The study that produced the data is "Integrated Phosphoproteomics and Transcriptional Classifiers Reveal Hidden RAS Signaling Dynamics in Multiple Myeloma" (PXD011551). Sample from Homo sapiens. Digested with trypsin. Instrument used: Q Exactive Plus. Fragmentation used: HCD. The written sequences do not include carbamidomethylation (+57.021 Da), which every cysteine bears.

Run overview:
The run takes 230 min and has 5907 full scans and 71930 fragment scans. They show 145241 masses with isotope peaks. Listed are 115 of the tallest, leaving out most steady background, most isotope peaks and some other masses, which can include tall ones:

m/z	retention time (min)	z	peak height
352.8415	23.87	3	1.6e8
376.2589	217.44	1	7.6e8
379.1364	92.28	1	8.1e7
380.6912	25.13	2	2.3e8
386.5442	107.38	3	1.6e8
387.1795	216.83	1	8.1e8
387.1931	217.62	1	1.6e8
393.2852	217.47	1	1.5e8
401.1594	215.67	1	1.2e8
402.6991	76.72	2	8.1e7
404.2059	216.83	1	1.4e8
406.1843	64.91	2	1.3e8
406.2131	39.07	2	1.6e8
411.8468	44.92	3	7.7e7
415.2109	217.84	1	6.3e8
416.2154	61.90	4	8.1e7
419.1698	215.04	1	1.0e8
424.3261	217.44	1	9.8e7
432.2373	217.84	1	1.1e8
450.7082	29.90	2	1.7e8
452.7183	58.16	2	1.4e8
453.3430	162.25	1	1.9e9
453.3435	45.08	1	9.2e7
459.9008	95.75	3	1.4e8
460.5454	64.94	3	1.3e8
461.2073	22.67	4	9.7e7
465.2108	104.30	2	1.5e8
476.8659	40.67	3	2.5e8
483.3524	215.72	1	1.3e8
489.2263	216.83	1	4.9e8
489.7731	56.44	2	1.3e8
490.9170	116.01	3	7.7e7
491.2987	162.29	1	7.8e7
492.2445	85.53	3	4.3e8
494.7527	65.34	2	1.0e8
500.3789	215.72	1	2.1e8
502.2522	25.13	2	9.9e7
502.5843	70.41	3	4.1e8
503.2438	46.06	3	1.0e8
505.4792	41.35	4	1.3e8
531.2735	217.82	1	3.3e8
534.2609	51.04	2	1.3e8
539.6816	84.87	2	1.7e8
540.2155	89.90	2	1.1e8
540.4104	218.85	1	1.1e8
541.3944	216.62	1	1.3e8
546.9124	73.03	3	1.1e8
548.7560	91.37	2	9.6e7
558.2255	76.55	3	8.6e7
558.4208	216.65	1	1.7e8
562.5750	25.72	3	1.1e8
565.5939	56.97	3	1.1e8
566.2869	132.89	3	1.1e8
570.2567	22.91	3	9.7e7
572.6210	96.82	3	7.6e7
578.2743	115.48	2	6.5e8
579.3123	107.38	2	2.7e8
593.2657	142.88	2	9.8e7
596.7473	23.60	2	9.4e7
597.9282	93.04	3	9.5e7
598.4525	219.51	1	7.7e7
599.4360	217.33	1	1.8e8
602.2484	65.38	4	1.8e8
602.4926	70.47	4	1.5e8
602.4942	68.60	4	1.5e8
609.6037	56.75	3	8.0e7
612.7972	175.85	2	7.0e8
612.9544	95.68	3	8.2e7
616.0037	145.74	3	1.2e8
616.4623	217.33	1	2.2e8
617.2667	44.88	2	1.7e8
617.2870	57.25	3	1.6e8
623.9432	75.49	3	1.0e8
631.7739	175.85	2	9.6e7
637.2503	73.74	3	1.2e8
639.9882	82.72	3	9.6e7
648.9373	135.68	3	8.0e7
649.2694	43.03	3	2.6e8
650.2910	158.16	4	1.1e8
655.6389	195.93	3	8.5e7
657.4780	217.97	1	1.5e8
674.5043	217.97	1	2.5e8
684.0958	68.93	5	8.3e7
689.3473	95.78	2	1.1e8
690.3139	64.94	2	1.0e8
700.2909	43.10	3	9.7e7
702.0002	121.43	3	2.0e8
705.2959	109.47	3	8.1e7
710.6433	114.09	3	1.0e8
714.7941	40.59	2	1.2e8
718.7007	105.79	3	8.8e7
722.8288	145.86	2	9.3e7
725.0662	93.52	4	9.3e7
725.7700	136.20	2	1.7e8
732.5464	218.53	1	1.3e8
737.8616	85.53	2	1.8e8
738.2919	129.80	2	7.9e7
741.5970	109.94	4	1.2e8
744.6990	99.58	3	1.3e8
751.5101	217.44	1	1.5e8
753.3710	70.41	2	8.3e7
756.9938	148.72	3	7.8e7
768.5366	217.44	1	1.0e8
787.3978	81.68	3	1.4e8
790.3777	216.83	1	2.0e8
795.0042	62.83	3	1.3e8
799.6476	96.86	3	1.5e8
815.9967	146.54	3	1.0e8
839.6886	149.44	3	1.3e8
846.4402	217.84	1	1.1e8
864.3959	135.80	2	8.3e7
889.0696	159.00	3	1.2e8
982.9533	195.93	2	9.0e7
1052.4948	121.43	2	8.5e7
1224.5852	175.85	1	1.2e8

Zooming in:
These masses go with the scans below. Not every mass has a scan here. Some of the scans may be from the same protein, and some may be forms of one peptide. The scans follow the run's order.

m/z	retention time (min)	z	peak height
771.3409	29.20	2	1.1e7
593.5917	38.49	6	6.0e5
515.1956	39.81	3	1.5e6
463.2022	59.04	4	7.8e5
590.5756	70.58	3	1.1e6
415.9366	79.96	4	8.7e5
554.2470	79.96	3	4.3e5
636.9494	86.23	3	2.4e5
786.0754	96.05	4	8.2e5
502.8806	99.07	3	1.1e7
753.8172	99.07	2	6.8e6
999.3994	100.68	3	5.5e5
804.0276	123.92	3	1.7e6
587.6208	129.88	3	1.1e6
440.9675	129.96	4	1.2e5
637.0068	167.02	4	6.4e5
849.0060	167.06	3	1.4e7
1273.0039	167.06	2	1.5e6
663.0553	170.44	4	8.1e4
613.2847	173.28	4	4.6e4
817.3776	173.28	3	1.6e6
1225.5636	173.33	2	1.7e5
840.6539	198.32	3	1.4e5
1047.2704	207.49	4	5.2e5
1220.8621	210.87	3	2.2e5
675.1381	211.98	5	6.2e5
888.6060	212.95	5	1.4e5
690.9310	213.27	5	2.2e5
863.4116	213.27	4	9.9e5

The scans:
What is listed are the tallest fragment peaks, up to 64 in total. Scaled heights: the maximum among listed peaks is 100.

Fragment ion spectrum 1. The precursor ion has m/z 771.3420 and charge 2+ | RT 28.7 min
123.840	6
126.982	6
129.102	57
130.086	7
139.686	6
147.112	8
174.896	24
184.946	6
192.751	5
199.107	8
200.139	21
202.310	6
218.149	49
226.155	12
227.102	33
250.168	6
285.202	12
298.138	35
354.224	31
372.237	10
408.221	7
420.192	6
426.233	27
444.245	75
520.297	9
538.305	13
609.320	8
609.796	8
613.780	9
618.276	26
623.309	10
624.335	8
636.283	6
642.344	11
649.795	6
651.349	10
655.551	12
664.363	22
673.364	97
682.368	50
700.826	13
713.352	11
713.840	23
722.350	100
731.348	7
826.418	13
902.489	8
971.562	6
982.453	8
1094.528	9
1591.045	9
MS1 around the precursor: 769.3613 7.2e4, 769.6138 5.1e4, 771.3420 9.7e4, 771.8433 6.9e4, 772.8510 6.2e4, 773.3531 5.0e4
Best hit: KRS(+79.97)PSPS(+79.97)PTPEAK
Probability: 55%
Other possibilities: KRSPS(+79.97)PS(+79.97)PTPEAK, probability 20%; KRS(+79.97)PS(+79.97)PSPTPEAK, probability 15%
From: SWI/SNF complex subunit SMARCC2 (SMARCC2, Q8TAQ2)
Peaks accounted for (first sequence):
- 722.35: p-H3PO4++
- 444.25: y4+
- 129.10: y1-H2O+
- 218.15: y2+
- 298.14: int. PEA
- 354.22: b3-H3PO4+
- 426.23: y4-H2O+
- 618.28: b5-H2O+
- 200.14: y2-H2O+
- 538.31: b5-H3PO4+
- 285.20: b2+
- 642.34: y6+
- 613.78: b11-H3PO4++
- 624.34: y6-H2O+
- 147.11: y1+
- 130.09: y1-NH3+
- 636.28: b5+

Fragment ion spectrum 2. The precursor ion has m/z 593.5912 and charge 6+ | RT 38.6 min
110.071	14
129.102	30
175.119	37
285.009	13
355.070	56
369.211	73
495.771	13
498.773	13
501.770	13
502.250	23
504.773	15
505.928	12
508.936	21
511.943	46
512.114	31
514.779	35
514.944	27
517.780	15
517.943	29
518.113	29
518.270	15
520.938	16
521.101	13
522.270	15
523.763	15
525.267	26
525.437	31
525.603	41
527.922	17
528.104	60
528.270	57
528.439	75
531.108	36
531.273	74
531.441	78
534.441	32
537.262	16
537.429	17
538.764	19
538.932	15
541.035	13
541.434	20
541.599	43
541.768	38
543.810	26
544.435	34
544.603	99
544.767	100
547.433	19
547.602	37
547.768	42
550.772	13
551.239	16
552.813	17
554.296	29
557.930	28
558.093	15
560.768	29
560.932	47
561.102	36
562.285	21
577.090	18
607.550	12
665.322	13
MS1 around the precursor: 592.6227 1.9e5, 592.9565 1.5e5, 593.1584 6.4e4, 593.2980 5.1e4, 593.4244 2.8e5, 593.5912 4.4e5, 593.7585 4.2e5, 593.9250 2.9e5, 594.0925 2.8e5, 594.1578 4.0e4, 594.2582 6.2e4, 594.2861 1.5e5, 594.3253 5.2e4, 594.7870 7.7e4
Best hit: not identified

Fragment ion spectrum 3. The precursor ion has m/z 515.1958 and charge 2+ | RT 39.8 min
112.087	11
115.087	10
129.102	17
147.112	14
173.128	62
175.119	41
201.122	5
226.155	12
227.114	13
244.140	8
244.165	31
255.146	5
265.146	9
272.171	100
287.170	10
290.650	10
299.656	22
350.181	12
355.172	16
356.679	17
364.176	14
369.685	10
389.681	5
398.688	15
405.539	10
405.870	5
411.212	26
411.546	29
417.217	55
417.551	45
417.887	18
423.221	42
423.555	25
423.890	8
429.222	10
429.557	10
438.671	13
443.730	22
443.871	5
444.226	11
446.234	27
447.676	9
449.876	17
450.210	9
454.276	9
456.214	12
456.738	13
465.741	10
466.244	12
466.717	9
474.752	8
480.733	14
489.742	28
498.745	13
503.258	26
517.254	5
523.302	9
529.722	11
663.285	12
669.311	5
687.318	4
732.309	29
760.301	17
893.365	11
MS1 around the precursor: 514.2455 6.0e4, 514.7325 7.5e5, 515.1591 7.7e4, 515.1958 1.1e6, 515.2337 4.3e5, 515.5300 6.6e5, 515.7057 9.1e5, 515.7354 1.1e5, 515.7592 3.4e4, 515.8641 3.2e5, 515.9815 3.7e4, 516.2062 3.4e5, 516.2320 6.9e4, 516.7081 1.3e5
Best hit: no confident match

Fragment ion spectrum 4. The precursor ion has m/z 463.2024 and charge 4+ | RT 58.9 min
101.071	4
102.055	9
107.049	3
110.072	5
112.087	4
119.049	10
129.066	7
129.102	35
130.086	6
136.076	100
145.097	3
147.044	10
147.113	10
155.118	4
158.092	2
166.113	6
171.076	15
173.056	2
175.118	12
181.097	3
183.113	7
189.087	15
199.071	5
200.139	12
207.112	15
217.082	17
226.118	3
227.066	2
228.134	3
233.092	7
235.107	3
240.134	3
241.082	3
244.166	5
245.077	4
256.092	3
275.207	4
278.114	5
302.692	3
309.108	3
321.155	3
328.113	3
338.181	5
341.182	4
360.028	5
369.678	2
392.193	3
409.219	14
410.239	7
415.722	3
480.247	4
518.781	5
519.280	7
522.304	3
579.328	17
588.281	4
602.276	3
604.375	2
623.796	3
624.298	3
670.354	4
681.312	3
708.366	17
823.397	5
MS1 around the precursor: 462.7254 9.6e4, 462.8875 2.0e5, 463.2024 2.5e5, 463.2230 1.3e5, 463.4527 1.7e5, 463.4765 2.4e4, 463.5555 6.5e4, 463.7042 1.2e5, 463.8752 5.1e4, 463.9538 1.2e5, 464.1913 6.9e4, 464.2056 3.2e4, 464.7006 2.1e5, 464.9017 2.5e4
Best hit: YNLDAS(+79.97)EEEDSNKKK
Probability: 75%
Other possibilities: YNLDASEEEDS(+79.97)NKKK, probability 20%
From: Zinc finger Ran-binding domain-containing protein 2 (ZRANB2, O95218)
Peaks accounted for (first sequence):
- 136.08: Y immonium
- 129.10: y1-H2O+
- 147.11: y1+
- 102.06: E immonium
- 130.09: y1-NH3+
- 278.11: b2+
- 275.21: y2+
- 480.25: y8-H2O++
- 588.28: y10-H3PO4++
- 302.69: y5++
- 624.30: y11-H3PO4++ M+1
- 681.31: y12-H3PO4++
- 415.72: y7-H2O++
- 623.80: y11-H3PO4++
- 604.38: y5+

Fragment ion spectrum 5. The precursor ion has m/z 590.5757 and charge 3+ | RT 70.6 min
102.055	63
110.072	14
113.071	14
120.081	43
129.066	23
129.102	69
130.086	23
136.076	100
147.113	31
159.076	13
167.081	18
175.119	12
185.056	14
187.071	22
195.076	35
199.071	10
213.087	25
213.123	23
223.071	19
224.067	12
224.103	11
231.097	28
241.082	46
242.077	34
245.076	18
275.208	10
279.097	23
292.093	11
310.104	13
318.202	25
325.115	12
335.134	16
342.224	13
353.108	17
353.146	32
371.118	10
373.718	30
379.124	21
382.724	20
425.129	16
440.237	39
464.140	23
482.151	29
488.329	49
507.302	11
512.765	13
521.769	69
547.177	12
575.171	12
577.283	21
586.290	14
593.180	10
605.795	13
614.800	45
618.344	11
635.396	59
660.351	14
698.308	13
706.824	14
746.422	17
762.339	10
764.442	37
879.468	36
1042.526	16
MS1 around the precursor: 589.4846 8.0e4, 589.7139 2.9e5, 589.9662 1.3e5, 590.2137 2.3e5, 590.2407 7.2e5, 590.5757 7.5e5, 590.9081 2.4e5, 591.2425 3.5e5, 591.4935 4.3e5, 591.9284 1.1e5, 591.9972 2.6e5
Best hit: EES(+79.97)DGEYDEFGRKK selected as M+1
Probability: 99%
Other possibilities: none found
From: Zinc finger Ran-binding domain-containing protein 2 (ZRANB2, O95218)
Peaks accounted for:
- 136.08: Y immonium
- 521.77: y8++
- 129.10: y1-H2O+
- 102.06: a1+
- 635.40: y5+
- 488.33: y4+
- 241.08: b2-H2O+
- 614.80: y10++
- 120.08: F immonium
- 440.24: y7++
- 764.44: y6+
- 879.47: y7+
- 147.11: y1+
- 373.72: y6-H2O++
- 231.10: a2+
- 318.20: y5++
- 130.09: y1-NH3+
- 279.10: int. YD
- 187.07: int. GE
- 577.28: y9-H2O++
- 382.72: y6++
- 245.08: int. DE
- 1042.53: y8+
- 586.29: y9++
- 706.82: y12-H3PO4++
- 605.80: y10-H2O++
- 159.08: int. GE-CO
- 342.22: int. GRK
- 512.77: y8-H2O++
- 275.21: y2+

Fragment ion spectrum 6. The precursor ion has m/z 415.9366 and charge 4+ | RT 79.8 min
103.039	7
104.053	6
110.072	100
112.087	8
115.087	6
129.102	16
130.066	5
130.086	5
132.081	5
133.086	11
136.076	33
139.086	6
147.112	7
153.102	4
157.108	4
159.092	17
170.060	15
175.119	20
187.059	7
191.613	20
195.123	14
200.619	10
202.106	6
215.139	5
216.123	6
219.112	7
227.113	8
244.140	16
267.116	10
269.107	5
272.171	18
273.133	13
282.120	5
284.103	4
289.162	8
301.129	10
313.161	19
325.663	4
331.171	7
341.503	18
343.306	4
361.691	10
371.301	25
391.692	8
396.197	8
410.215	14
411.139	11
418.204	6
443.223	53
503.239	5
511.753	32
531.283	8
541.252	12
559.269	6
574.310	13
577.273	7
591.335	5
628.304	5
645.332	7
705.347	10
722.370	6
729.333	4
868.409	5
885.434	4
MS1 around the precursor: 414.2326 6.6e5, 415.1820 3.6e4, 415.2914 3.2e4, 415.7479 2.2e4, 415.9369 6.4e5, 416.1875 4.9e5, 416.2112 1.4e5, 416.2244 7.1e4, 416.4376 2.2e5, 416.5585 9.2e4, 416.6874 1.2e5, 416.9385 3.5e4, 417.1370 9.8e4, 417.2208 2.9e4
Best hit: SRS(+79.97)PMHYMYRPR
Probability: 99%
Other possibilities: none found
From: Zinc finger protein 638 (ZNF638, Q14966)
Peaks accounted for:
- 110.07: H immonium
- 443.22: y6++
- 136.08: Y immonium
- 511.75: y7++
- 175.12: y1+
- 313.16: b3-H3PO4+
- 341.50: y7+++
- 272.17: y2+
- 244.14: b2+
- 410.22: b4-H3PO4+
- 574.31: y4-NH3+
- 273.13: int. HY-CO
- 541.25: b5-H3PO4+
- 411.14: b3+
- 301.13: int. HY
- 705.35: y5-NH3+
- 361.69: y5++
- 227.11: b2-NH3+
- 112.09: R-NH3 immonium
- 577.27: y8++
- 722.37: y5+
- 104.05: M immonium
- 868.41: y6-NH3+
- 269.11: int. MH
- 503.24: y7-NH3++
- 591.34: y4+
- 885.43: y6+
- 157.11: y1-H2O+

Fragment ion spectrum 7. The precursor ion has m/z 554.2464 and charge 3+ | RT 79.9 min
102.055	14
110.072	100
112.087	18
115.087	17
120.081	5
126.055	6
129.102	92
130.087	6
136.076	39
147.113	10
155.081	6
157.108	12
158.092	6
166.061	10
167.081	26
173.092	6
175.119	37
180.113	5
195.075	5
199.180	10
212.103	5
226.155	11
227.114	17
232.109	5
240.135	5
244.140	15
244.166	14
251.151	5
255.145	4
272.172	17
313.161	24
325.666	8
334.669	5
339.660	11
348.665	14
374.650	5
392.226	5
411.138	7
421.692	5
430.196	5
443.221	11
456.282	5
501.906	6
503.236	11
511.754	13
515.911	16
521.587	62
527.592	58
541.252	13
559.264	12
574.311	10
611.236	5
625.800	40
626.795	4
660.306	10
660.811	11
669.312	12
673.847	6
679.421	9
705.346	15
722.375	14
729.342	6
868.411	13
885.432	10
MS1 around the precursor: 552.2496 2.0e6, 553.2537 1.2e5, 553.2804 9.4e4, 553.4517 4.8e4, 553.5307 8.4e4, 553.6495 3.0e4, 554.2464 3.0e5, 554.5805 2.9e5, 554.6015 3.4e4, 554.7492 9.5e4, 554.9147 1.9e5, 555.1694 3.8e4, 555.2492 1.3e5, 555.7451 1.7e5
The same neutral mass as scan 6, in a different charge state and at about the same time. The peaks in common include scan 6's b2+, b3+, y1+, y2+, y5+, y6+, y6++ and y7++.
Best hit: SRS(+79.97)PMHYMYRPR
Probability: 99%
Other possibilities: none found
From: Zinc finger protein 638 (ZNF638, Q14966)
Peaks accounted for:
- 110.07: H immonium
- 521.59: p-H3PO4+++
- 625.80: y9++
- 136.08: Y immonium
- 175.12: y1+
- 313.16: b3-H3PO4+
- 112.09: R-NH3 immonium
- 272.17: y2+
- 227.11: b2-NH3+
- 705.35: y5-NH3+
- 244.14: b2+
- 722.38: y5+
- 868.41: y6-NH3+
- 541.25: b5-H3PO4+
- 511.75: y7++
- 157.11: y1-H2O+
- 339.66: b6-H3PO4++
- 503.24: y7-NH3++
- 443.22: y6++
- 660.81: y10-H3PO4++ M+1
- 660.31: y10-H3PO4++
- 885.43: y6+
- 574.31: y4-NH3+
- 411.14: b3+
- 158.09: y1-NH3+
- 255.15: y2-NH3+

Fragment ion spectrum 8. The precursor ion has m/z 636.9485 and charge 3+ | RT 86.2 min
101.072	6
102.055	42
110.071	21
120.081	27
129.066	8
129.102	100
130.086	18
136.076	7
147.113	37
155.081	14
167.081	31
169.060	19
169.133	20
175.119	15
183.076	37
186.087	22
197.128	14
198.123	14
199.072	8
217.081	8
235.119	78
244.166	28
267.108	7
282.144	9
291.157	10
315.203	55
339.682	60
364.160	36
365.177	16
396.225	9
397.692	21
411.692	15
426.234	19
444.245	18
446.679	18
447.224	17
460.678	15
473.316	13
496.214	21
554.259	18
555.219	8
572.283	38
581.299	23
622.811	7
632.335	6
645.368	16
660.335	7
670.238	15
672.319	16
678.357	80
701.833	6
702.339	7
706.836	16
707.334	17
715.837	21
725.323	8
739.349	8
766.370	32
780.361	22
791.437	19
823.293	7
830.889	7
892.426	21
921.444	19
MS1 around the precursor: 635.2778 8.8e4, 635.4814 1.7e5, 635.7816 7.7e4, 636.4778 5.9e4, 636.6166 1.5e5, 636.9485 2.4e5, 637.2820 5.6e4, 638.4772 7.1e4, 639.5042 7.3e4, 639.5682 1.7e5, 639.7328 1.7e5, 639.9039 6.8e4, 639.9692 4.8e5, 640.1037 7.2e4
Best hit: no peptide assigned

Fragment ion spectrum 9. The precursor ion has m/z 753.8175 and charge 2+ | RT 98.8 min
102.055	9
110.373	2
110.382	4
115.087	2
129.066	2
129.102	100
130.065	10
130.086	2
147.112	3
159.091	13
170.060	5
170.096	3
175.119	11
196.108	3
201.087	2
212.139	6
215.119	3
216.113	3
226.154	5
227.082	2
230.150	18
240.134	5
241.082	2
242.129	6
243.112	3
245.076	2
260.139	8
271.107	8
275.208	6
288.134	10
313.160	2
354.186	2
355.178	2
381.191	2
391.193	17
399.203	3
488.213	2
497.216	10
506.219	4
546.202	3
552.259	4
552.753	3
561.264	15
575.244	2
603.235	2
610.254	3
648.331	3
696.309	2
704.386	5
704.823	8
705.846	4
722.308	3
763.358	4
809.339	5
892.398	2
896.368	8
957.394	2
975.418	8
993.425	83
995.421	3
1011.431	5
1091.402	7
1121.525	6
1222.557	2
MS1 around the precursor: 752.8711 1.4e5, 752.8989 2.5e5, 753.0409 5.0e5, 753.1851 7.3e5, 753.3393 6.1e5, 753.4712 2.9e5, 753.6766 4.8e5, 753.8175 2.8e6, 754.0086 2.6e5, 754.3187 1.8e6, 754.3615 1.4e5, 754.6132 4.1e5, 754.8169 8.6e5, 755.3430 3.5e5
Best hit: WTKPSSFS(+79.97)DSER
Probability: 95%
Other possibilities: none found
From: LEM domain-containing protein 2 (LEMD2, Q8NC56)
Peaks accounted for:
- 993.43: y9-H3PO4+
- 230.15: int. TK
- 391.19: y3+
- 561.26: y10-H3PO4++
- 159.09: W immonium
- 175.12: y1+
- 288.13: b2+
- 497.22: y9-H3PO4++
- 102.06: E immonium
- 704.82: p-H3PO4++
- 260.14: a2+
- 896.37: y8-H3PO4+
- 1091.40: y9+
- 1121.53: y10-H3PO4+
- 212.14: int. TK-H2O
- 809.34: y7-H3PO4+
- 226.15: int. KP
- 506.22: y4+
- 546.20: y9++
- 722.31: y6-H3PO4+
- 610.25: y10++
- 399.20: b3-NH3+
- 575.24: y5-H3PO4+
- 488.21: y4-H2O+

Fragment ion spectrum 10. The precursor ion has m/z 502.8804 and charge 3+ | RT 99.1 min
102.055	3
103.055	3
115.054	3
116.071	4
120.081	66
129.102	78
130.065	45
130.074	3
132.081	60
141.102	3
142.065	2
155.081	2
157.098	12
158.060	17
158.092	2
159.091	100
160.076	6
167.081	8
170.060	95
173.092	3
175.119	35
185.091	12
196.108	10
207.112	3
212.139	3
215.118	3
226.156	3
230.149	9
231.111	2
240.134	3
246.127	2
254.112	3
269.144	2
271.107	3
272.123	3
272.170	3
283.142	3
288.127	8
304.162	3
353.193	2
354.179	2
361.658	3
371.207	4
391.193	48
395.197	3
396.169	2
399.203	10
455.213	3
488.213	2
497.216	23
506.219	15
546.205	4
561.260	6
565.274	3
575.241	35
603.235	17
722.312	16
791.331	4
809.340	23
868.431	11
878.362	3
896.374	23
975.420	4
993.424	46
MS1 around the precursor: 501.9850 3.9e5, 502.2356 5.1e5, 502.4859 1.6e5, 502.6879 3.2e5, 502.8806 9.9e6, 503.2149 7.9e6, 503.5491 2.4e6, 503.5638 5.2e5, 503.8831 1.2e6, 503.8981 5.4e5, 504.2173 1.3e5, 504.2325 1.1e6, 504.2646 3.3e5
The same neutral mass as scan 9, in a different charge state and at about the same time. Shared peaks include that scan's y1+, y3+, y4+ and y9++.
Best hit: WTKPSSFS(+79.97)DSER
Probability: 99%
Other possibilities: none found
From: LEM domain-containing protein 2 (LEMD2, Q8NC56)
Peaks accounted for:
- 159.09: W immonium
- 120.08: F immonium
- 391.19: y3+
- 993.42: y9-H3PO4+
- 175.12: y1+
- 575.24: y5-H3PO4+
- 809.34: y7-H3PO4+
- 497.22: y9-H3PO4++
- 896.37: y8-H3PO4+
- 722.31: y6-H3PO4+
- 506.22: y4+
- 157.10: int. PS-CO
- 185.09: int. PS
- 399.20: b3-NH3+
- 230.15: int. TK
- 167.08: int. PS-H2O
- 288.13: y5-H3PO4++
- 561.26: y10-H3PO4++
- 546.21: y9++
- 272.12: int. PSS
- 254.11: int. PSS-H2O
- 212.14: int. TK-H2O
- 304.16: y2+
- 102.06: E immonium
- 361.66: y6-H3PO4++
- 226.16: int. KP
- 488.21: y4-H2O+
- 158.09: y1-NH3+

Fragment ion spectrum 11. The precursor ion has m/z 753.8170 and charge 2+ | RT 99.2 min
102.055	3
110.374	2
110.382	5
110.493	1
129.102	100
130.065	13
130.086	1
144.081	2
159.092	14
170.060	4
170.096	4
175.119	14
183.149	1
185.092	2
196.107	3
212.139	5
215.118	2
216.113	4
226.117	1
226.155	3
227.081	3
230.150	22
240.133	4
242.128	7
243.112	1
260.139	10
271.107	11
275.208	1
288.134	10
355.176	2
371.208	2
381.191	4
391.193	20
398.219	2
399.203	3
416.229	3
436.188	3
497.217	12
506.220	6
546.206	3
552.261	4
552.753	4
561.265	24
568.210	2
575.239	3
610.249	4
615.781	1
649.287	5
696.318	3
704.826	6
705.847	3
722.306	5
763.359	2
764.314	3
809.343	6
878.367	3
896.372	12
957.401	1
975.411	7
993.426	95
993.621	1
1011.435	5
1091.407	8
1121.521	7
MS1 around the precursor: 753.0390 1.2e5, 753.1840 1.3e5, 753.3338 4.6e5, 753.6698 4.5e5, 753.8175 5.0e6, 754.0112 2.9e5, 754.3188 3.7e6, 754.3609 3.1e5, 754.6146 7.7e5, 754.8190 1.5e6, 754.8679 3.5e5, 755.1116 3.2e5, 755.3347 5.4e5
The same neutral mass as scan 10, in a different charge state and at about the same time. The peaks in common include scan 10's y1+, y3+, y4+ and y9++.
Best hit: WTKPSSFS(+79.97)DSER
Probability: 95%
Other possibilities: none found
From: LEM domain-containing protein 2 (LEMD2, Q8NC56)
Peaks accounted for:
- 993.43: y9-H3PO4+
- 561.27: y10-H3PO4++
- 230.15: int. TK
- 391.19: y3+
- 175.12: y1+
- 159.09: W immonium
- 896.37: y8-H3PO4+
- 497.22: y9-H3PO4++
- 260.14: a2+
- 288.13: b2+
- 1091.41: y9+
- 1121.52: y10-H3PO4+
- 704.83: p-H3PO4++
- 506.22: y4+
- 809.34: y7-H3PO4+
- 722.31: y6-H3PO4+
- 212.14: int. TK-H2O
- 610.25: y10++
- 226.16: int. KP
- 399.20: b3-NH3+
- 546.21: y9++
- 102.06: E immonium
- 416.23: b3+
- 575.24: y5-H3PO4+
- 185.09: int. PS
- 398.22: b3-H2O+

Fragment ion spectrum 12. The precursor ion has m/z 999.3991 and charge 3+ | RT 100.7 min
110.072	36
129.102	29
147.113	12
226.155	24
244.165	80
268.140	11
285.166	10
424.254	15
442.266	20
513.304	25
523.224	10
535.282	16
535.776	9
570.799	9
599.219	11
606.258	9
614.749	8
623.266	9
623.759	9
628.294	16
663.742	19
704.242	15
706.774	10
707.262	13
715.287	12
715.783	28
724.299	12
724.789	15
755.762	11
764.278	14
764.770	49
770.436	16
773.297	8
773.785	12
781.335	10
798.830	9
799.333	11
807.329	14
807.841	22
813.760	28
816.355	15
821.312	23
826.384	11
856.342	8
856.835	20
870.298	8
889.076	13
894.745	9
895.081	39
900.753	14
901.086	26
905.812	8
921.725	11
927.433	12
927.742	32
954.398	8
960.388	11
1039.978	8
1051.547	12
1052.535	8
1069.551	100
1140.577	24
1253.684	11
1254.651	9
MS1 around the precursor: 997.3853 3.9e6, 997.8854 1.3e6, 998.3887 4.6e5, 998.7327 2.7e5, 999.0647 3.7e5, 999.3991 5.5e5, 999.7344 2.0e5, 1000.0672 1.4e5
Best hit: no confident match

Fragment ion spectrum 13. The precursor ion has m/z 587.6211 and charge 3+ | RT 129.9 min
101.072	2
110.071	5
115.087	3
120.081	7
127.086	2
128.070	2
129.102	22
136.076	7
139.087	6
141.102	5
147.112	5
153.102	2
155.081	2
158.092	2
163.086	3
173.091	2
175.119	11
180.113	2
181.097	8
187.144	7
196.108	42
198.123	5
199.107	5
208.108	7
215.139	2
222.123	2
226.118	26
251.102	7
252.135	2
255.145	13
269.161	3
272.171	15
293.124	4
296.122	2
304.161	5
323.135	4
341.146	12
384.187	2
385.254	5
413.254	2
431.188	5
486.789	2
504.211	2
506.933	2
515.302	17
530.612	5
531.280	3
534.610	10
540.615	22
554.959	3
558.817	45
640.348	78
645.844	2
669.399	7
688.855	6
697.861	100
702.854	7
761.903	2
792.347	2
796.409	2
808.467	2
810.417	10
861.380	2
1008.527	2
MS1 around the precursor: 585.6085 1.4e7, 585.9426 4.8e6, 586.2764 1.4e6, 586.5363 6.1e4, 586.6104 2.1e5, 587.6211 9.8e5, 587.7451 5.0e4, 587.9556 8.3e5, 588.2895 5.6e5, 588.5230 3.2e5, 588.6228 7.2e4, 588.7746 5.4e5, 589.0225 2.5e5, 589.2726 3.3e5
Best hit: AS(+79.97)KDYSGFRGNIIPR
Probability: 99%
Other possibilities: none found
From: La-related protein 4 (LARP4, Q71RC2)
Peaks accounted for:
- 697.86: y12++
- 640.35: y11++
- 558.82: y10++
- 515.30: y9++
- 272.17: y2+
- 255.15: y2-NH3+
- 175.12: y1+
- 669.40: y6+
- 251.10: int. YS
- 120.08: F immonium
- 136.08: Y immonium
- 688.86: y12-H2O++
- 385.25: y3+
- 269.16: b3-H3PO4+
- 554.96: p-H3PO4+++
- 384.19: b4-H3PO4+
- 796.41: y14-H3PO4++
- 486.79: y8++
- 808.47: y7-NH3+
- 761.90: y13++
- 413.25: y7++
- 158.09: y1-NH3+

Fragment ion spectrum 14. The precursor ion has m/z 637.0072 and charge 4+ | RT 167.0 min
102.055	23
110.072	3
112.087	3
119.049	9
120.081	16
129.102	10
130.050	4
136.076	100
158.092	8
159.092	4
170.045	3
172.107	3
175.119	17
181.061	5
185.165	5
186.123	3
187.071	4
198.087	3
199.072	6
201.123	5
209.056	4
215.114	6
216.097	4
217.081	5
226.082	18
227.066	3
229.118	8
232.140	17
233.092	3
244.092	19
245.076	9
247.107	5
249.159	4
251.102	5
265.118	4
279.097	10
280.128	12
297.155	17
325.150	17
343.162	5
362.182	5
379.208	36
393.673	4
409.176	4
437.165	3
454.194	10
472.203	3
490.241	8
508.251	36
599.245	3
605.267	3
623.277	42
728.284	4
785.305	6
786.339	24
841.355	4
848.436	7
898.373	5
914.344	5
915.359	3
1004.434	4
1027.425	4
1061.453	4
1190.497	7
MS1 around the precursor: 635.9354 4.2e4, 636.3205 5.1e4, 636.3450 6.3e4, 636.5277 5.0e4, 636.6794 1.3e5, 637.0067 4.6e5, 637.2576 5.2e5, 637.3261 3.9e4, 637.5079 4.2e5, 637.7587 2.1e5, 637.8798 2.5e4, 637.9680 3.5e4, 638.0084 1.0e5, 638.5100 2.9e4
Best hit: ENVEYIEREES(+79.97)DGEYDEFGR
Probability: 85%
Other possibilities: ENVEY(+79.97)IEREESDGEYDEFGR, probability 5%
From: Zinc finger Ran-binding domain-containing protein 2 (ZRANB2, O95218)
Peaks accounted for (first sequence):
- 136.08: Y immonium
- 623.28: y5+
- 508.25: y4+
- 379.21: y3+
- 786.34: y6+
- 102.06: a1+
- 244.09: b2+
- 226.08: b2-H2O+
- 325.15: b3-H2O+
- 232.14: y2+
- 175.12: y1+
- 120.08: F immonium
- 279.10: int. YD
- 454.19: b4-H2O+
- 245.08: int. DE
- 490.24: y4-H2O+
- 229.12: int. VE
- 158.09: y1-NH3+
- 215.11: y2-NH3+
- 362.18: y3-NH3+
- 251.10: int. YD-CO
- 343.16: b3+
- 201.12: int. VE-CO
- 217.08: int. DE-CO
- 187.07: int. GE
- 393.67: y6++
- 216.10: a2+
- 605.27: y5-H2O+
- 227.07: b2-NH3+
- 472.20: b4+
- 112.09: R-NH3 immonium

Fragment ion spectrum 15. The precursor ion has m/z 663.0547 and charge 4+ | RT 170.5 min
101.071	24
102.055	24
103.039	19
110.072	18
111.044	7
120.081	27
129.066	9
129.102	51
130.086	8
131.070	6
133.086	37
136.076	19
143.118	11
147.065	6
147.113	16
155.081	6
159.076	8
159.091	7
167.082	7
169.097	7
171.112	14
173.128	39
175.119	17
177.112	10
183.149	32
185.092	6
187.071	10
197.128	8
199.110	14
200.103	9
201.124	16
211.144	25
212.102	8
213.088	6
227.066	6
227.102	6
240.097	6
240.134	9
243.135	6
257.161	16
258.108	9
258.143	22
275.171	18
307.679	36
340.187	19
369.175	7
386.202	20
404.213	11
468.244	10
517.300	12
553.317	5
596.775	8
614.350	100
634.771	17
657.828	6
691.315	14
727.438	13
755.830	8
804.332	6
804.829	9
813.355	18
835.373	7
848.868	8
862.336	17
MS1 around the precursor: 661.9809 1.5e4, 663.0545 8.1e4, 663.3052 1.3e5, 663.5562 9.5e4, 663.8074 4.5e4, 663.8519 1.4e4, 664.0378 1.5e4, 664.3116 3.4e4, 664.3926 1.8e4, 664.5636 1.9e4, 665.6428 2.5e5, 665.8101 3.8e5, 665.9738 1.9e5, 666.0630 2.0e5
Best hit: TPEEMKHSQS(+79.97)MIEDAQLPLEQK
Probability: 50%
Other possibilities: TPEEMKHS(+79.97)QSMIEDAQLPLEQK, probability 40%; T(+79.97)PEEMKHSQSMIEDAQLPLEQK, probability 5%
From: Ras GTPase-activating-like protein IQGAP2 (IQGAP2, Q13576)
Peaks accounted for (first sequence):
- 614.35: y5+
- 129.10: y1-H2O+
- 307.68: y5++
- 183.15: int. LP-CO
- 211.14: int. LP
- 101.07: Q immonium
- 102.06: E immonium
- 258.14: y2-NH3+
- 386.20: y3-H2O+
- 340.19: int. PLE
- 813.36: b14-H3PO4++
- 275.17: y2+
- 110.07: H immonium
- 634.77: b11-H3PO4++
- 862.34: b14++
- 147.11: y1+
- 257.16: y2-H2O+
- 171.11: a2+
- 199.11: b2+
- 691.32: b12-H3PO4++
- 727.44: y6+
- 517.30: y4+
- 404.21: y3+
- 468.24: int. PLEQ
- 187.07: int. DA
- 804.83: b13++
- 200.10: int. AQ
- 258.11: int. EQ
- 848.87: b15-H3PO4++
- 159.08: int. DA-CO
- 755.83: b13-H3PO4++
- 130.09: y1-NH3+
- 835.37: b7-H2O+
- 240.10: int. EQ-H2O
- 227.10: int. PE
- 243.14: int. IE

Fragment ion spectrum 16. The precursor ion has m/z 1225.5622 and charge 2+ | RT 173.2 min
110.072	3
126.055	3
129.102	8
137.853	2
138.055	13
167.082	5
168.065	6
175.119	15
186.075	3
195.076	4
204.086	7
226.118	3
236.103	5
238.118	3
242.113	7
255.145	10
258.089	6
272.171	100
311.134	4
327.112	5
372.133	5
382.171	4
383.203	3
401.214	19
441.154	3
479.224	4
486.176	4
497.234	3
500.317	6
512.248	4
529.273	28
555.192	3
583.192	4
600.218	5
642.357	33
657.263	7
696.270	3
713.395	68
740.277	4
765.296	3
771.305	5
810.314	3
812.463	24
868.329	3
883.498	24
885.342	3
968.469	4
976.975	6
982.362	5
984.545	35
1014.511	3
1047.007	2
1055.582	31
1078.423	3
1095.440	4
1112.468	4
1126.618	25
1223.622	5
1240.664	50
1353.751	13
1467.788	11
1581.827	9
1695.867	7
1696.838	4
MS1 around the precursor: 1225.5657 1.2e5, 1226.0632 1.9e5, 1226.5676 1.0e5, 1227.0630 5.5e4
Best hit: ASTAS(+79.97)PCNNNINAATAVALQEPR
Probability: 95%
Other possibilities: none found
From: La-related protein 4 (LARP4, Q71RC2)
Peaks accounted for:
- 272.17: y2+
- 713.40: y6+
- 1240.66: y12+
- 984.55: y9+
- 642.36: y5+
- 1055.58: y10+
- 529.27: y4+
- 1126.62: y11+
- 883.50: y8+
- 812.46: y7+
- 401.21: y3+
- 175.12: y1+
- 1353.75: y13+
- 1467.79: y14+
- 255.15: y2-NH3+
- 1581.83: y15+
- 242.11: b3-H2O+
- 657.26: b7-H3PO4+
- 1695.87: y16+
- 976.98: y18++
- 258.09: int. PC
- 372.13: int. PCN
- 1223.62: y12-NH3+
- 600.22: int. PCNNN
- 771.31: b8-H3PO4+
- 968.47: y18-NH3++
- 486.18: int. PCNN
- 512.25: y4-NH3+
- 1112.47: b11-H3PO4+
- 497.23: b6-H3PO4+
- 383.20: y3-H2O+
- 885.34: b9-H3PO4+
- 1047.01: y20-H3PO4++

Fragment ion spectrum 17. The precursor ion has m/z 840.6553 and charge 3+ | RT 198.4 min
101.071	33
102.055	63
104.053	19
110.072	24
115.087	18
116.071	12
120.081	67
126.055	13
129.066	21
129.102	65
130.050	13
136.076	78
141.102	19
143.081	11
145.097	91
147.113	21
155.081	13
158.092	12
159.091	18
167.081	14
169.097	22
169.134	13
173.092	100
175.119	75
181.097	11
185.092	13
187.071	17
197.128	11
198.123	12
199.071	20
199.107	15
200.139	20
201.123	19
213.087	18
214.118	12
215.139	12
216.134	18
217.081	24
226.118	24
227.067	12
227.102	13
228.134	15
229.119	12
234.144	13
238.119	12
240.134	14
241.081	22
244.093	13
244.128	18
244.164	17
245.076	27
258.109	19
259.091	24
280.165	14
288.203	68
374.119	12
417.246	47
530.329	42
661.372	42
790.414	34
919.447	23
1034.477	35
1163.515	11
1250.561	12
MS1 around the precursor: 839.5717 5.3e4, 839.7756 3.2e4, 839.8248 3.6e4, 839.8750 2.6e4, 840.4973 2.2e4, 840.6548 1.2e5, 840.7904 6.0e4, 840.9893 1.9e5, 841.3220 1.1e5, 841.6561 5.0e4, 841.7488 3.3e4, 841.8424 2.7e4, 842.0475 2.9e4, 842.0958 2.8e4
Best hit: TAAGEYDS(+79.97)VS(+79.97)ESEDEEMLEIR
Probability: 60%
Other possibilities: TAAGEY(+79.97)DS(+79.97)VSESEDEEMLEIR, probability 15%; TAAGEY(+79.97)DSVS(+79.97)ESEDEEMLEIR, probability 10%; TAAGEYDSVS(+79.97)ES(+79.97)EDEEMLEIR, probability 5%
From: GTP-binding protein 4 (GTPBP4, Q9BZE4)
Peaks accounted for (first sequence):
- 173.09: b2+
- 145.10: a2+
- 136.08: Y immonium
- 175.12: y1+
- 288.20: y2+
- 102.06: E immonium
- 417.25: y3+
- 661.37: y5+
- 530.33: y4+
- 1034.48: y8+
- 790.41: y6+
- 101.07: int. AG-CO
- 245.08: int. ED
- 217.08: int. ES
- 226.12: b3-H2O+
- 259.09: int. EE
- 919.45: y7+
- 241.08: int. EE-H2O
- 129.07: int. AG
- 199.07: int. ES-H2O
- 104.05: M immonium
- 258.11: int. AGE
- 216.13: a3+
- 115.09: int. AA-CO
- 244.13: b3+
- 187.07: int. GE
- 155.08: b2-H2O+
- 374.12: int. EDE
- 227.07: int. ED-H2O
- 1250.56: y10+
- 158.09: y1-NH3+
- 1163.52: y9+
- 143.08: int. AA

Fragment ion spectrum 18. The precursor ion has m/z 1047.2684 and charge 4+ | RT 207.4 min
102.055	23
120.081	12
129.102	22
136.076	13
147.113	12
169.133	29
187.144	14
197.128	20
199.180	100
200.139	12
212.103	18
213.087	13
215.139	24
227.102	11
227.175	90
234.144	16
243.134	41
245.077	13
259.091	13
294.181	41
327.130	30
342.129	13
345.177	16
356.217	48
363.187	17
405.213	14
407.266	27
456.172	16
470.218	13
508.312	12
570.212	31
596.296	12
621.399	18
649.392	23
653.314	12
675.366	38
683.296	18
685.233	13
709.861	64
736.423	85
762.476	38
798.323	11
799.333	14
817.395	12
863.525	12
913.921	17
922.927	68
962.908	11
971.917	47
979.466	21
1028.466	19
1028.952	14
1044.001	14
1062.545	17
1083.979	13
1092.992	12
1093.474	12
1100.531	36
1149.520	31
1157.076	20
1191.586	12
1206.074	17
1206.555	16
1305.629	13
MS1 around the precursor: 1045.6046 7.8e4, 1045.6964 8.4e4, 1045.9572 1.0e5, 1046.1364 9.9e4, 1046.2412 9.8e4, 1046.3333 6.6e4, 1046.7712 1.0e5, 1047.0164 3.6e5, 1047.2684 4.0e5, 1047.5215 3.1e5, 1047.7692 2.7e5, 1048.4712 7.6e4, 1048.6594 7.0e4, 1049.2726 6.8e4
Best hit: LLEPPVLTLDPNDENLILEIPDEKEEATSNS(+79.97)PSKESK selected as M+2
Probability: 55%
Other possibilities: LLEPPVLTLDPNDENLILEIPDEKEEATS(+79.97)NSPSKESK selected as M+2, probability 15%; LLEPPVLTLDPNDENLILEIPDEKEEAT(+79.97)SNSPSKESK selected as M+2, probability 10%
From: Transcription initiation factor TFIID subunit 1 (TAF1, P21675), if the peptide is right
Peaks accounted for (first sequence):
- 199.18: a2+
- 227.18: b2+
- 922.93: y17-H3PO4++
- 356.22: b3+
- 971.92: y17++
- 294.18: int. PPV
- 243.13: int. LE
- 762.48: b7+
- 675.37: y6+
- 1100.53: y20-H3PO4++
- 570.21: int. PNDEN
- 1149.52: y20++
- 327.13: int. DPN
- 169.13: int. PV-CO
- 407.27: int. PPVL
- 215.14: int. LT
- 649.39: b6+
- 102.06: E immonium
- 129.10: y1-H2O+
- 979.47: y18-H3PO4++
- 197.13: int. PV
- 1157.08: y21-H3PO4++
- 1028.47: y18++
- 212.10: int. PN
- 683.30: int. PNDENL
- 621.40: a6+
- 363.19: y3+
- 1206.07: y21++
- 345.18: y3-H2O+
- 234.14: y2+
- 456.17: int. PNDE
- 1044.00: y19-H3PO4++
- 187.14: int. LT-CO
- 1083.98: y19-H2O++
- 259.09: int. EE
- 342.13: int. PDE
- 245.08: int. DE
- 213.09: int. DP
- 863.53: b8+
- 508.31: int. PPVLT
- 147.11: y1+
- 962.91: y17-H2O++
- 227.10: int. EP

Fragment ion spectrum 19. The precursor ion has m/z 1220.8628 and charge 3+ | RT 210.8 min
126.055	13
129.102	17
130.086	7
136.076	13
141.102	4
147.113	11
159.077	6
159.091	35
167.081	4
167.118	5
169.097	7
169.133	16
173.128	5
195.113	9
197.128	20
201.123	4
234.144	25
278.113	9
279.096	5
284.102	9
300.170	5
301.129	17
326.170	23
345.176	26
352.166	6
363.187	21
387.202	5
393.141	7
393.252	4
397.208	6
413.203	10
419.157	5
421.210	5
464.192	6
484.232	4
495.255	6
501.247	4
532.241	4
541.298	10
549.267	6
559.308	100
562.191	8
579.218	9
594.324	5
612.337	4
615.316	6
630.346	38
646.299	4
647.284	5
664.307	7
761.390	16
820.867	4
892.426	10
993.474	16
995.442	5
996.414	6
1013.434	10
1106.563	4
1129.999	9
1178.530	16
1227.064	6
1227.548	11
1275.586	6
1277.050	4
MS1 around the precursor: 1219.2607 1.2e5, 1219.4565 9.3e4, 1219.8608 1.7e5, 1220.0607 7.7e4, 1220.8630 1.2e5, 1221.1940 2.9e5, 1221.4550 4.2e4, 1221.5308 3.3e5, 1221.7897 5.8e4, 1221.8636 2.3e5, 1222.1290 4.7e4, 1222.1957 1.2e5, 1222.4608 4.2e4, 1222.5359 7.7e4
Best hit: SLWNYDYAPPPPPEQCLS(+79.97)DDEITMMAPVESK
Probability: 99%
Other possibilities: none found
From: Transcription initiation factor TFIID subunit 1 (TAF1, P21675)
Peaks accounted for:
- 559.31: y5+
- 630.35: y6+
- 159.09: W immonium
- 345.18: y3-H2O+
- 234.14: y2+
- 326.17: int. PVE
- 363.19: y3+
- 197.13: int. PV
- 301.13: int. WN
- 129.10: y1-H2O+
- 169.13: int. PV-CO
- 1178.53: y21-H3PO4++
- 993.47: y9+
- 761.39: y7+
- 136.08: Y immonium
- 147.11: y1+
- 892.43: y8+
- 541.30: y5-H2O+
- 1013.43: b8+
- 413.20: int. PVES
- 195.11: int. PP
- 278.11: int. NY
- 1130.00: y20-H3PO4++
- 579.22: int. WNYD
- 393.14: int. NYD
- 664.31: b5+
- 169.10: int. AP
- 130.09: y1-NH3+
- 996.41: b8-NH3+
- 1227.06: y22-H3PO4++
- 1275.59: y23-H3PO4++
- 397.21: int. APVE
- 464.19: int. WNY
- 549.27: int. PPPEQ
- 615.32: int. PPPPPE
- 647.28: b5-NH3+
- 387.20: b3+
- 421.21: int. PPPE
- 279.10: int. YD
- 167.12: int. PP-CO
- 173.13: a2+
- 300.17: int. LW
- 141.10: int. AP-CO
- 201.12: b2+
- 501.25: b4+
- 646.30: b5-H2O+
- 1106.56: y10+
- 612.34: y6-H2O+

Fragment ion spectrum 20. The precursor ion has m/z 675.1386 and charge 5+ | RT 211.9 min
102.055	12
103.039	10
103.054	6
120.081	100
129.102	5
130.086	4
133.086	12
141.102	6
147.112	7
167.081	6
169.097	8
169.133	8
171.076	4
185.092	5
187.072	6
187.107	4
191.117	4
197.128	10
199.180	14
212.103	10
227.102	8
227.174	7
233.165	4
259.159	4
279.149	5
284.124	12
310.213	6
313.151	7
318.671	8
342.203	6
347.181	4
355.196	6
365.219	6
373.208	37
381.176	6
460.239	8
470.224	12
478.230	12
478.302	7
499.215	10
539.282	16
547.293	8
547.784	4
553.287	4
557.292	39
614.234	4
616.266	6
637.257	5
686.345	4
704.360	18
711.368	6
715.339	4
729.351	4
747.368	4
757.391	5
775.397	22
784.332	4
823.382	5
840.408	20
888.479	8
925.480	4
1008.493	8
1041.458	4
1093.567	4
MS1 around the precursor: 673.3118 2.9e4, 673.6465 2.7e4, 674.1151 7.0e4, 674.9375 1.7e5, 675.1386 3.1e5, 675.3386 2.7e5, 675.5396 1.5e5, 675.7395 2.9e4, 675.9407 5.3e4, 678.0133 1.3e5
Best hit: ILDPNTGEPAPVLSS(+79.97)PPPADVSTFLAFPSPEK selected as M+1
Probability: 55%
Other possibilities: ILDPNTGEPAPVLSSPPPADVS(+79.97)TFLAFPSPEK selected as M+1, probability 15%; ILDPNTGEPAPVLS(+79.97)SPPPADVSTFLAFPSPEK selected as M+1, probability 15%; ILDPNTGEPAPVLSSPPPADVST(+79.97)FLAFPSPEK selected as M+1, probability 5%
From: Ran GTPase-activating protein 1 (RANGAP1, P46060)
Peaks accounted for (first sequence):
- 120.08: F immonium
- 557.29: y5+
- 373.21: y3+
- 775.40: y7+
- 840.41: b8+
- 704.36: y6+
- 539.28: y5-H2O+
- 199.18: a2+
- 102.06: E immonium
- 470.22: int. PADVS
- 284.12: int. GEP
- 478.23: int. PPPAD
- 212.10: int. PN
- 499.22: int. PNTGE
- 197.13: int. PV
- 888.48: y8+
- 460.24: y4+
- 169.10: int. PA
- 169.13: int. PV-CO
- 227.10: int. EP
- 1008.49: b10+
- 313.15: int. PNT
- 478.30: int. PAPVL
- 227.17: b2+
- 147.11: y1+
- 342.20: b3+
- 711.37: b7+
- 365.22: int. PAPV
- 381.18: int. PPAD
- 355.20: y3-H2O+
- 187.07: int. GE
- 310.21: int. PVL
- 167.08: int. PS-H2O
- 141.10: int. PA-CO
- 279.15: y5++
- 823.38: b8-NH3+
- 129.10: y1-H2O+
- 185.09: int. PS
- 757.39: y7-H2O+
- 187.11: y3++
- 686.35: y6-H2O+
- 130.09: y1-NH3+

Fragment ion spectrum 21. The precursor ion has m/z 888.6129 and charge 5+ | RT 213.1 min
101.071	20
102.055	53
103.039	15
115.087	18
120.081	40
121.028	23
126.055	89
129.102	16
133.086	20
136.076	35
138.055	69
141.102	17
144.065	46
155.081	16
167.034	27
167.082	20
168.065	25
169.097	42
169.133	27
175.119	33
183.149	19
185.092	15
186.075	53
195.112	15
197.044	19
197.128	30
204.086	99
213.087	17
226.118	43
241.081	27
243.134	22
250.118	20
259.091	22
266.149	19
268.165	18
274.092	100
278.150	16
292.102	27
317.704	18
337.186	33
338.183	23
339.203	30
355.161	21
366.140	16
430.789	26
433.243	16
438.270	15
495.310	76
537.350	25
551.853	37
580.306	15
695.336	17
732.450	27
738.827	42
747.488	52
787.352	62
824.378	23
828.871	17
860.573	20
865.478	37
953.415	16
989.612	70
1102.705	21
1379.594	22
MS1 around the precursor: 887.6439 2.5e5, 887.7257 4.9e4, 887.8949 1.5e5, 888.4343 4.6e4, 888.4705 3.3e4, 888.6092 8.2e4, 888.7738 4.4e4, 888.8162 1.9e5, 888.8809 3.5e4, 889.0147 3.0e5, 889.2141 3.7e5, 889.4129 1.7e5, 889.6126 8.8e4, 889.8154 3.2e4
Best hit: RPAVLPLLELVGES(+79.97)GNNTSTDGSLPST(+79.97)PPPAEEEEDELYR
Probability: 15%
Other possibilities: RPAVLPLLELVGESGNNTS(+79.97)TDGSLPST(+79.97)PPPAEEEEDELYR, probability 10%; RPAVLPLLELVGESGNNTSTDGS(+79.97)LPST(+79.97)PPPAEEEEDELYR, probability 10%; RPAVLPLLELVGESGNNT(+79.97)STDGSLPST(+79.97)PPPAEEEEDELYR, probability 5%
From: Induced myeloid leukemia cell differentiation protein Mcl-1 (MCL1, Q07820), if the peptide is right
Peaks accounted for (first sequence):
- 495.31: b9++
- 989.61: b9+
- 787.35: y13++
- 102.06: E immonium
- 747.49: b7+
- 738.83: y12++
- 551.85: b10++
- 136.08: Y immonium
- 175.12: y1+
- 430.79: b8++
- 537.35: b5+
- 338.18: y2+
- 824.38: y6+
- 1379.59: y11+
- 1102.71: b10+
- 860.57: b8+
- 266.15: int. PPA
- 317.70: b6++
- 268.17: int. PAV
- 828.87: y14-H3PO4++
- 695.34: y5+
- 953.42: y7+
- 580.31: y4+

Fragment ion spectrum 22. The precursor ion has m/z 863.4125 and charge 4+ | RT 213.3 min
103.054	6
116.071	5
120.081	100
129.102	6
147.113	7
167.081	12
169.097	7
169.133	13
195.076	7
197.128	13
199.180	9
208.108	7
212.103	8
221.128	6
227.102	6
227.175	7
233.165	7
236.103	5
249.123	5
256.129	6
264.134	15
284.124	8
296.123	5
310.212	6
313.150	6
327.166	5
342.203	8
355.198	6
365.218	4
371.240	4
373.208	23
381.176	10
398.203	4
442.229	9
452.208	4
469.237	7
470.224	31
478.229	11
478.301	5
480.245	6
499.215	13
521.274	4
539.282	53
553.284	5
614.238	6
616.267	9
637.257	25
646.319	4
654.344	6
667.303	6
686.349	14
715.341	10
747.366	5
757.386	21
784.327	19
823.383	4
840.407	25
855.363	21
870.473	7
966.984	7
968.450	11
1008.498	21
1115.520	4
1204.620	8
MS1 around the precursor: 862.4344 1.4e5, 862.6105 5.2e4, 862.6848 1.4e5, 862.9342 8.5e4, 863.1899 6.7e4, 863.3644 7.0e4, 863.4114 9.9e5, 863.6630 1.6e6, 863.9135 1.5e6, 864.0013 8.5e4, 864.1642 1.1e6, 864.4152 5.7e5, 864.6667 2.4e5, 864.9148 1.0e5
Best hit: ILDPNTGEPAPVLSS(+79.97)PPPADVSTFLAFPS(+79.97)PEK
Probability: 55%
Other possibilities: ILDPNTGEPAPVLSSPPPADVS(+79.97)TFLAFPS(+79.97)PEK, probability 15%; ILDPNTGEPAPVLS(+79.97)SPPPADVSTFLAFPS(+79.97)PEK, probability 15%; ILDPNTGEPAPVLSSPPPADVST(+79.97)FLAFPS(+79.97)PEK, probability 5%
From: Ran GTPase-activating protein 1 (RANGAP1, P46060)
Peaks accounted for (first sequence):
- 120.08: F immonium
- 539.28: y5-H3PO4+
- 470.22: int. PADVS
- 637.26: y5+
- 840.41: b8+
- 373.21: y3+
- 855.36: y7+
- 757.39: y7-H3PO4+
- 1008.50: b10+
- 784.33: y6+
- 686.35: y6-H3PO4+
- 499.22: int. PNTGE
- 169.13: int. PV-CO
- 197.13: int. PV
- 478.23: int. PPPAD
- 968.45: y8+
- 381.18: int. PPAD
- 442.23: y4-H3PO4+
- 199.18: a2+
- 342.20: b3+
- 284.12: int. GEP
- 1204.62: b12+
- 212.10: int. PN
- 870.47: y8-H3PO4+
- 147.11: y1+
- 169.10: int. PA
- 227.18: b2+
- 221.13: int. TF-CO
- 313.15: int. PNT
- 310.21: int. PVL
- 355.20: y3-H2O+
- 129.10: y1-H2O+
- 480.25: int. PPADV
- 654.34: b6+
- 227.10: int. EP
- 478.30: int. PAPVL
- 249.12: int. TF
- 823.38: b8-NH3+
- 365.22: int. PAPV
- 1115.52: y9+

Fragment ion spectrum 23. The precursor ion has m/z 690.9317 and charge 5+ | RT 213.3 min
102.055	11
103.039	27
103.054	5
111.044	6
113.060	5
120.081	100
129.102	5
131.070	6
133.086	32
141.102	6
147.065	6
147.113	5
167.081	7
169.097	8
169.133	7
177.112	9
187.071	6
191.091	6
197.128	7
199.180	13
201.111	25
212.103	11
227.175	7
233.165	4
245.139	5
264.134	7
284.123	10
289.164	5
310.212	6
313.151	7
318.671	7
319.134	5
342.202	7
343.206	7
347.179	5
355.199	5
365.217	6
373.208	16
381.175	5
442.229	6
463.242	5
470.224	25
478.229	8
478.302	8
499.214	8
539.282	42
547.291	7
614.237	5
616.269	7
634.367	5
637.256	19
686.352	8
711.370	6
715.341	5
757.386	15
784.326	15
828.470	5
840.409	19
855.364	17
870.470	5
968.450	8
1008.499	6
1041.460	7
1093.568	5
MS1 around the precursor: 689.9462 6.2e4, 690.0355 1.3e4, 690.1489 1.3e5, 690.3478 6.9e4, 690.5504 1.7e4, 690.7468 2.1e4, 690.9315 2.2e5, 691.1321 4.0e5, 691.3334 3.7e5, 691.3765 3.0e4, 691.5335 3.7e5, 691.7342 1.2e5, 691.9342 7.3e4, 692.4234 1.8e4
Best hit: ILDPNTGEPAPVLSS(+79.97)PPPADVSTFLAFPS(+79.97)PEK
Probability: 45%
Other possibilities: ILDPNTGEPAPVLSSPPPADVS(+79.97)TFLAFPS(+79.97)PEK, probability 20%; ILDPNTGEPAPVLS(+79.97)SPPPADVSTFLAFPS(+79.97)PEK, probability 10%; ILDPNTGEPAPVLSSPPPADVST(+79.97)FLAFPS(+79.97)PEK, probability 10%
From: Ran GTPase-activating protein 1 (RANGAP1, P46060)
Peaks accounted for (first sequence):
- 120.08: F immonium
- 539.28: y5-H3PO4+
- 470.22: int. PADVS
- 840.41: b8+
- 637.26: y5+
- 855.36: y7+
- 373.21: y3+
- 757.39: y7-H3PO4+
- 784.33: y6+
- 199.18: a2+
- 102.06: E immonium
- 212.10: int. PN
- 284.12: int. GEP
- 686.35: y6-H3PO4+
- 499.21: int. PNTGE
- 478.30: int. PAPVL
- 169.10: int. PA
- 478.23: int. PPPAD
- 968.45: y8+
- 227.18: b2+
- 169.13: int. PV-CO
- 342.20: b3+
- 197.13: int. PV
- 313.15: int. PNT
- 365.22: int. PAPV
- 442.23: y4-H3PO4+
- 1008.50: b10+
- 187.07: int. GE
- 310.21: int. PVL
- 711.37: b7+
- 141.10: int. PA-CO
- 381.18: int. PPAD
- 355.20: y3-H2O+
- 129.10: y1-H2O+
- 319.13: y5++
- 870.47: y8-H3PO4+
- 147.11: y1+

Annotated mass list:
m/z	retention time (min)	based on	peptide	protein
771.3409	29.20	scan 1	KRS(+79.97)PSPS(+79.97)PTPEAK (site uncertain)	SMARCC2
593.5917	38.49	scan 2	unknown	-
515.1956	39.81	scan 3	unknown	-
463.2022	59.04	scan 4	YNLDAS(+79.97)EEEDSNKKK (site uncertain)	ZRANB2
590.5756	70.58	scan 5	EES(+79.97)DGEYDEFGRKK selected as M+1	ZRANB2
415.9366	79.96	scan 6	SRS(+79.97)PMHYMYRPR	ZNF638
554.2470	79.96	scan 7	SRS(+79.97)PMHYMYRPR	ZNF638
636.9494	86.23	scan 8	unknown	-
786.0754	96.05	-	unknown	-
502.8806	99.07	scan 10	WTKPSSFS(+79.97)DSER	LEMD2
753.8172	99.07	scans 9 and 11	WTKPSSFS(+79.97)DSER	LEMD2
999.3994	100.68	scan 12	unknown	-
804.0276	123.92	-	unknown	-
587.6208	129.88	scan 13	AS(+79.97)KDYSGFRGNIIPR	LARP4
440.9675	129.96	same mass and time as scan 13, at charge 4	AS(+79.97)KDYSGFRGNIIPR	LARP4
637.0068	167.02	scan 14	ENVEYIEREES(+79.97)DGEYDEFGR (site uncertain)	ZRANB2
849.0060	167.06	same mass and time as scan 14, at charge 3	ENVEYIEREES(+79.97)DGEYDEFGR (site uncertain)	ZRANB2
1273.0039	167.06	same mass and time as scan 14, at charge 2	ENVEYIEREES(+79.97)DGEYDEFGR (site uncertain)	ZRANB2
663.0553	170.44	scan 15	TPEEMKHSQS(+79.97)MIEDAQLPLEQK (site uncertain)	IQGAP2
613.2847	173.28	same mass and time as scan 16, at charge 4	ASTAS(+79.97)PCNNNINAATAVALQEPR	LARP4
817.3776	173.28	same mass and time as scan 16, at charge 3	ASTAS(+79.97)PCNNNINAATAVALQEPR	LARP4
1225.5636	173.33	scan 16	ASTAS(+79.97)PCNNNINAATAVALQEPR	LARP4
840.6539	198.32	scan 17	TAAGEYDS(+79.97)VS(+79.97)ESEDEEMLEIR (site uncertain)	GTPBP4
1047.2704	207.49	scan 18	LLEPPVLTLDPNDENLILEIPDEKEEATSNS(+79.97)PSKESK selected as M+2 (uncertain)	TAF1, if the peptide is right
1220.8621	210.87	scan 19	SLWNYDYAPPPPPEQCLS(+79.97)DDEITMMAPVESK	TAF1
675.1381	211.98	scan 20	ILDPNTGEPAPVLSS(+79.97)PPPADVSTFLAFPSPEK selected as M+1 (site uncertain)	RANGAP1
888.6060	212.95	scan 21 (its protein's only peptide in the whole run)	RPAVLPLLELVGES(+79.97)GNNTSTDGSLPST(+79.97)PPPAEEEEDELYR (only a guess)	MCL1, if the peptide is right (rests on one peptide)
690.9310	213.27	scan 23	ILDPNTGEPAPVLSS(+79.97)PPPADVSTFLAFPS(+79.97)PEK (site uncertain)	RANGAP1
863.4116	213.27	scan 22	ILDPNTGEPAPVLSS(+79.97)PPPADVSTFLAFPS(+79.97)PEK (site uncertain)	RANGAP1

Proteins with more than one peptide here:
- Scans 4, 5 and 14: 3 peptides of Zinc finger Ran-binding domain-containing protein 2 (ZRANB2, O95218). These scans cover residues 110-131 and 183-197 of its 330 residues.
- Scans 13 and 16: 2 peptides of La-related protein 4 (LARP4, Q71RC2). These scans cover residues 593-615 and 672-686 of its 724 residues.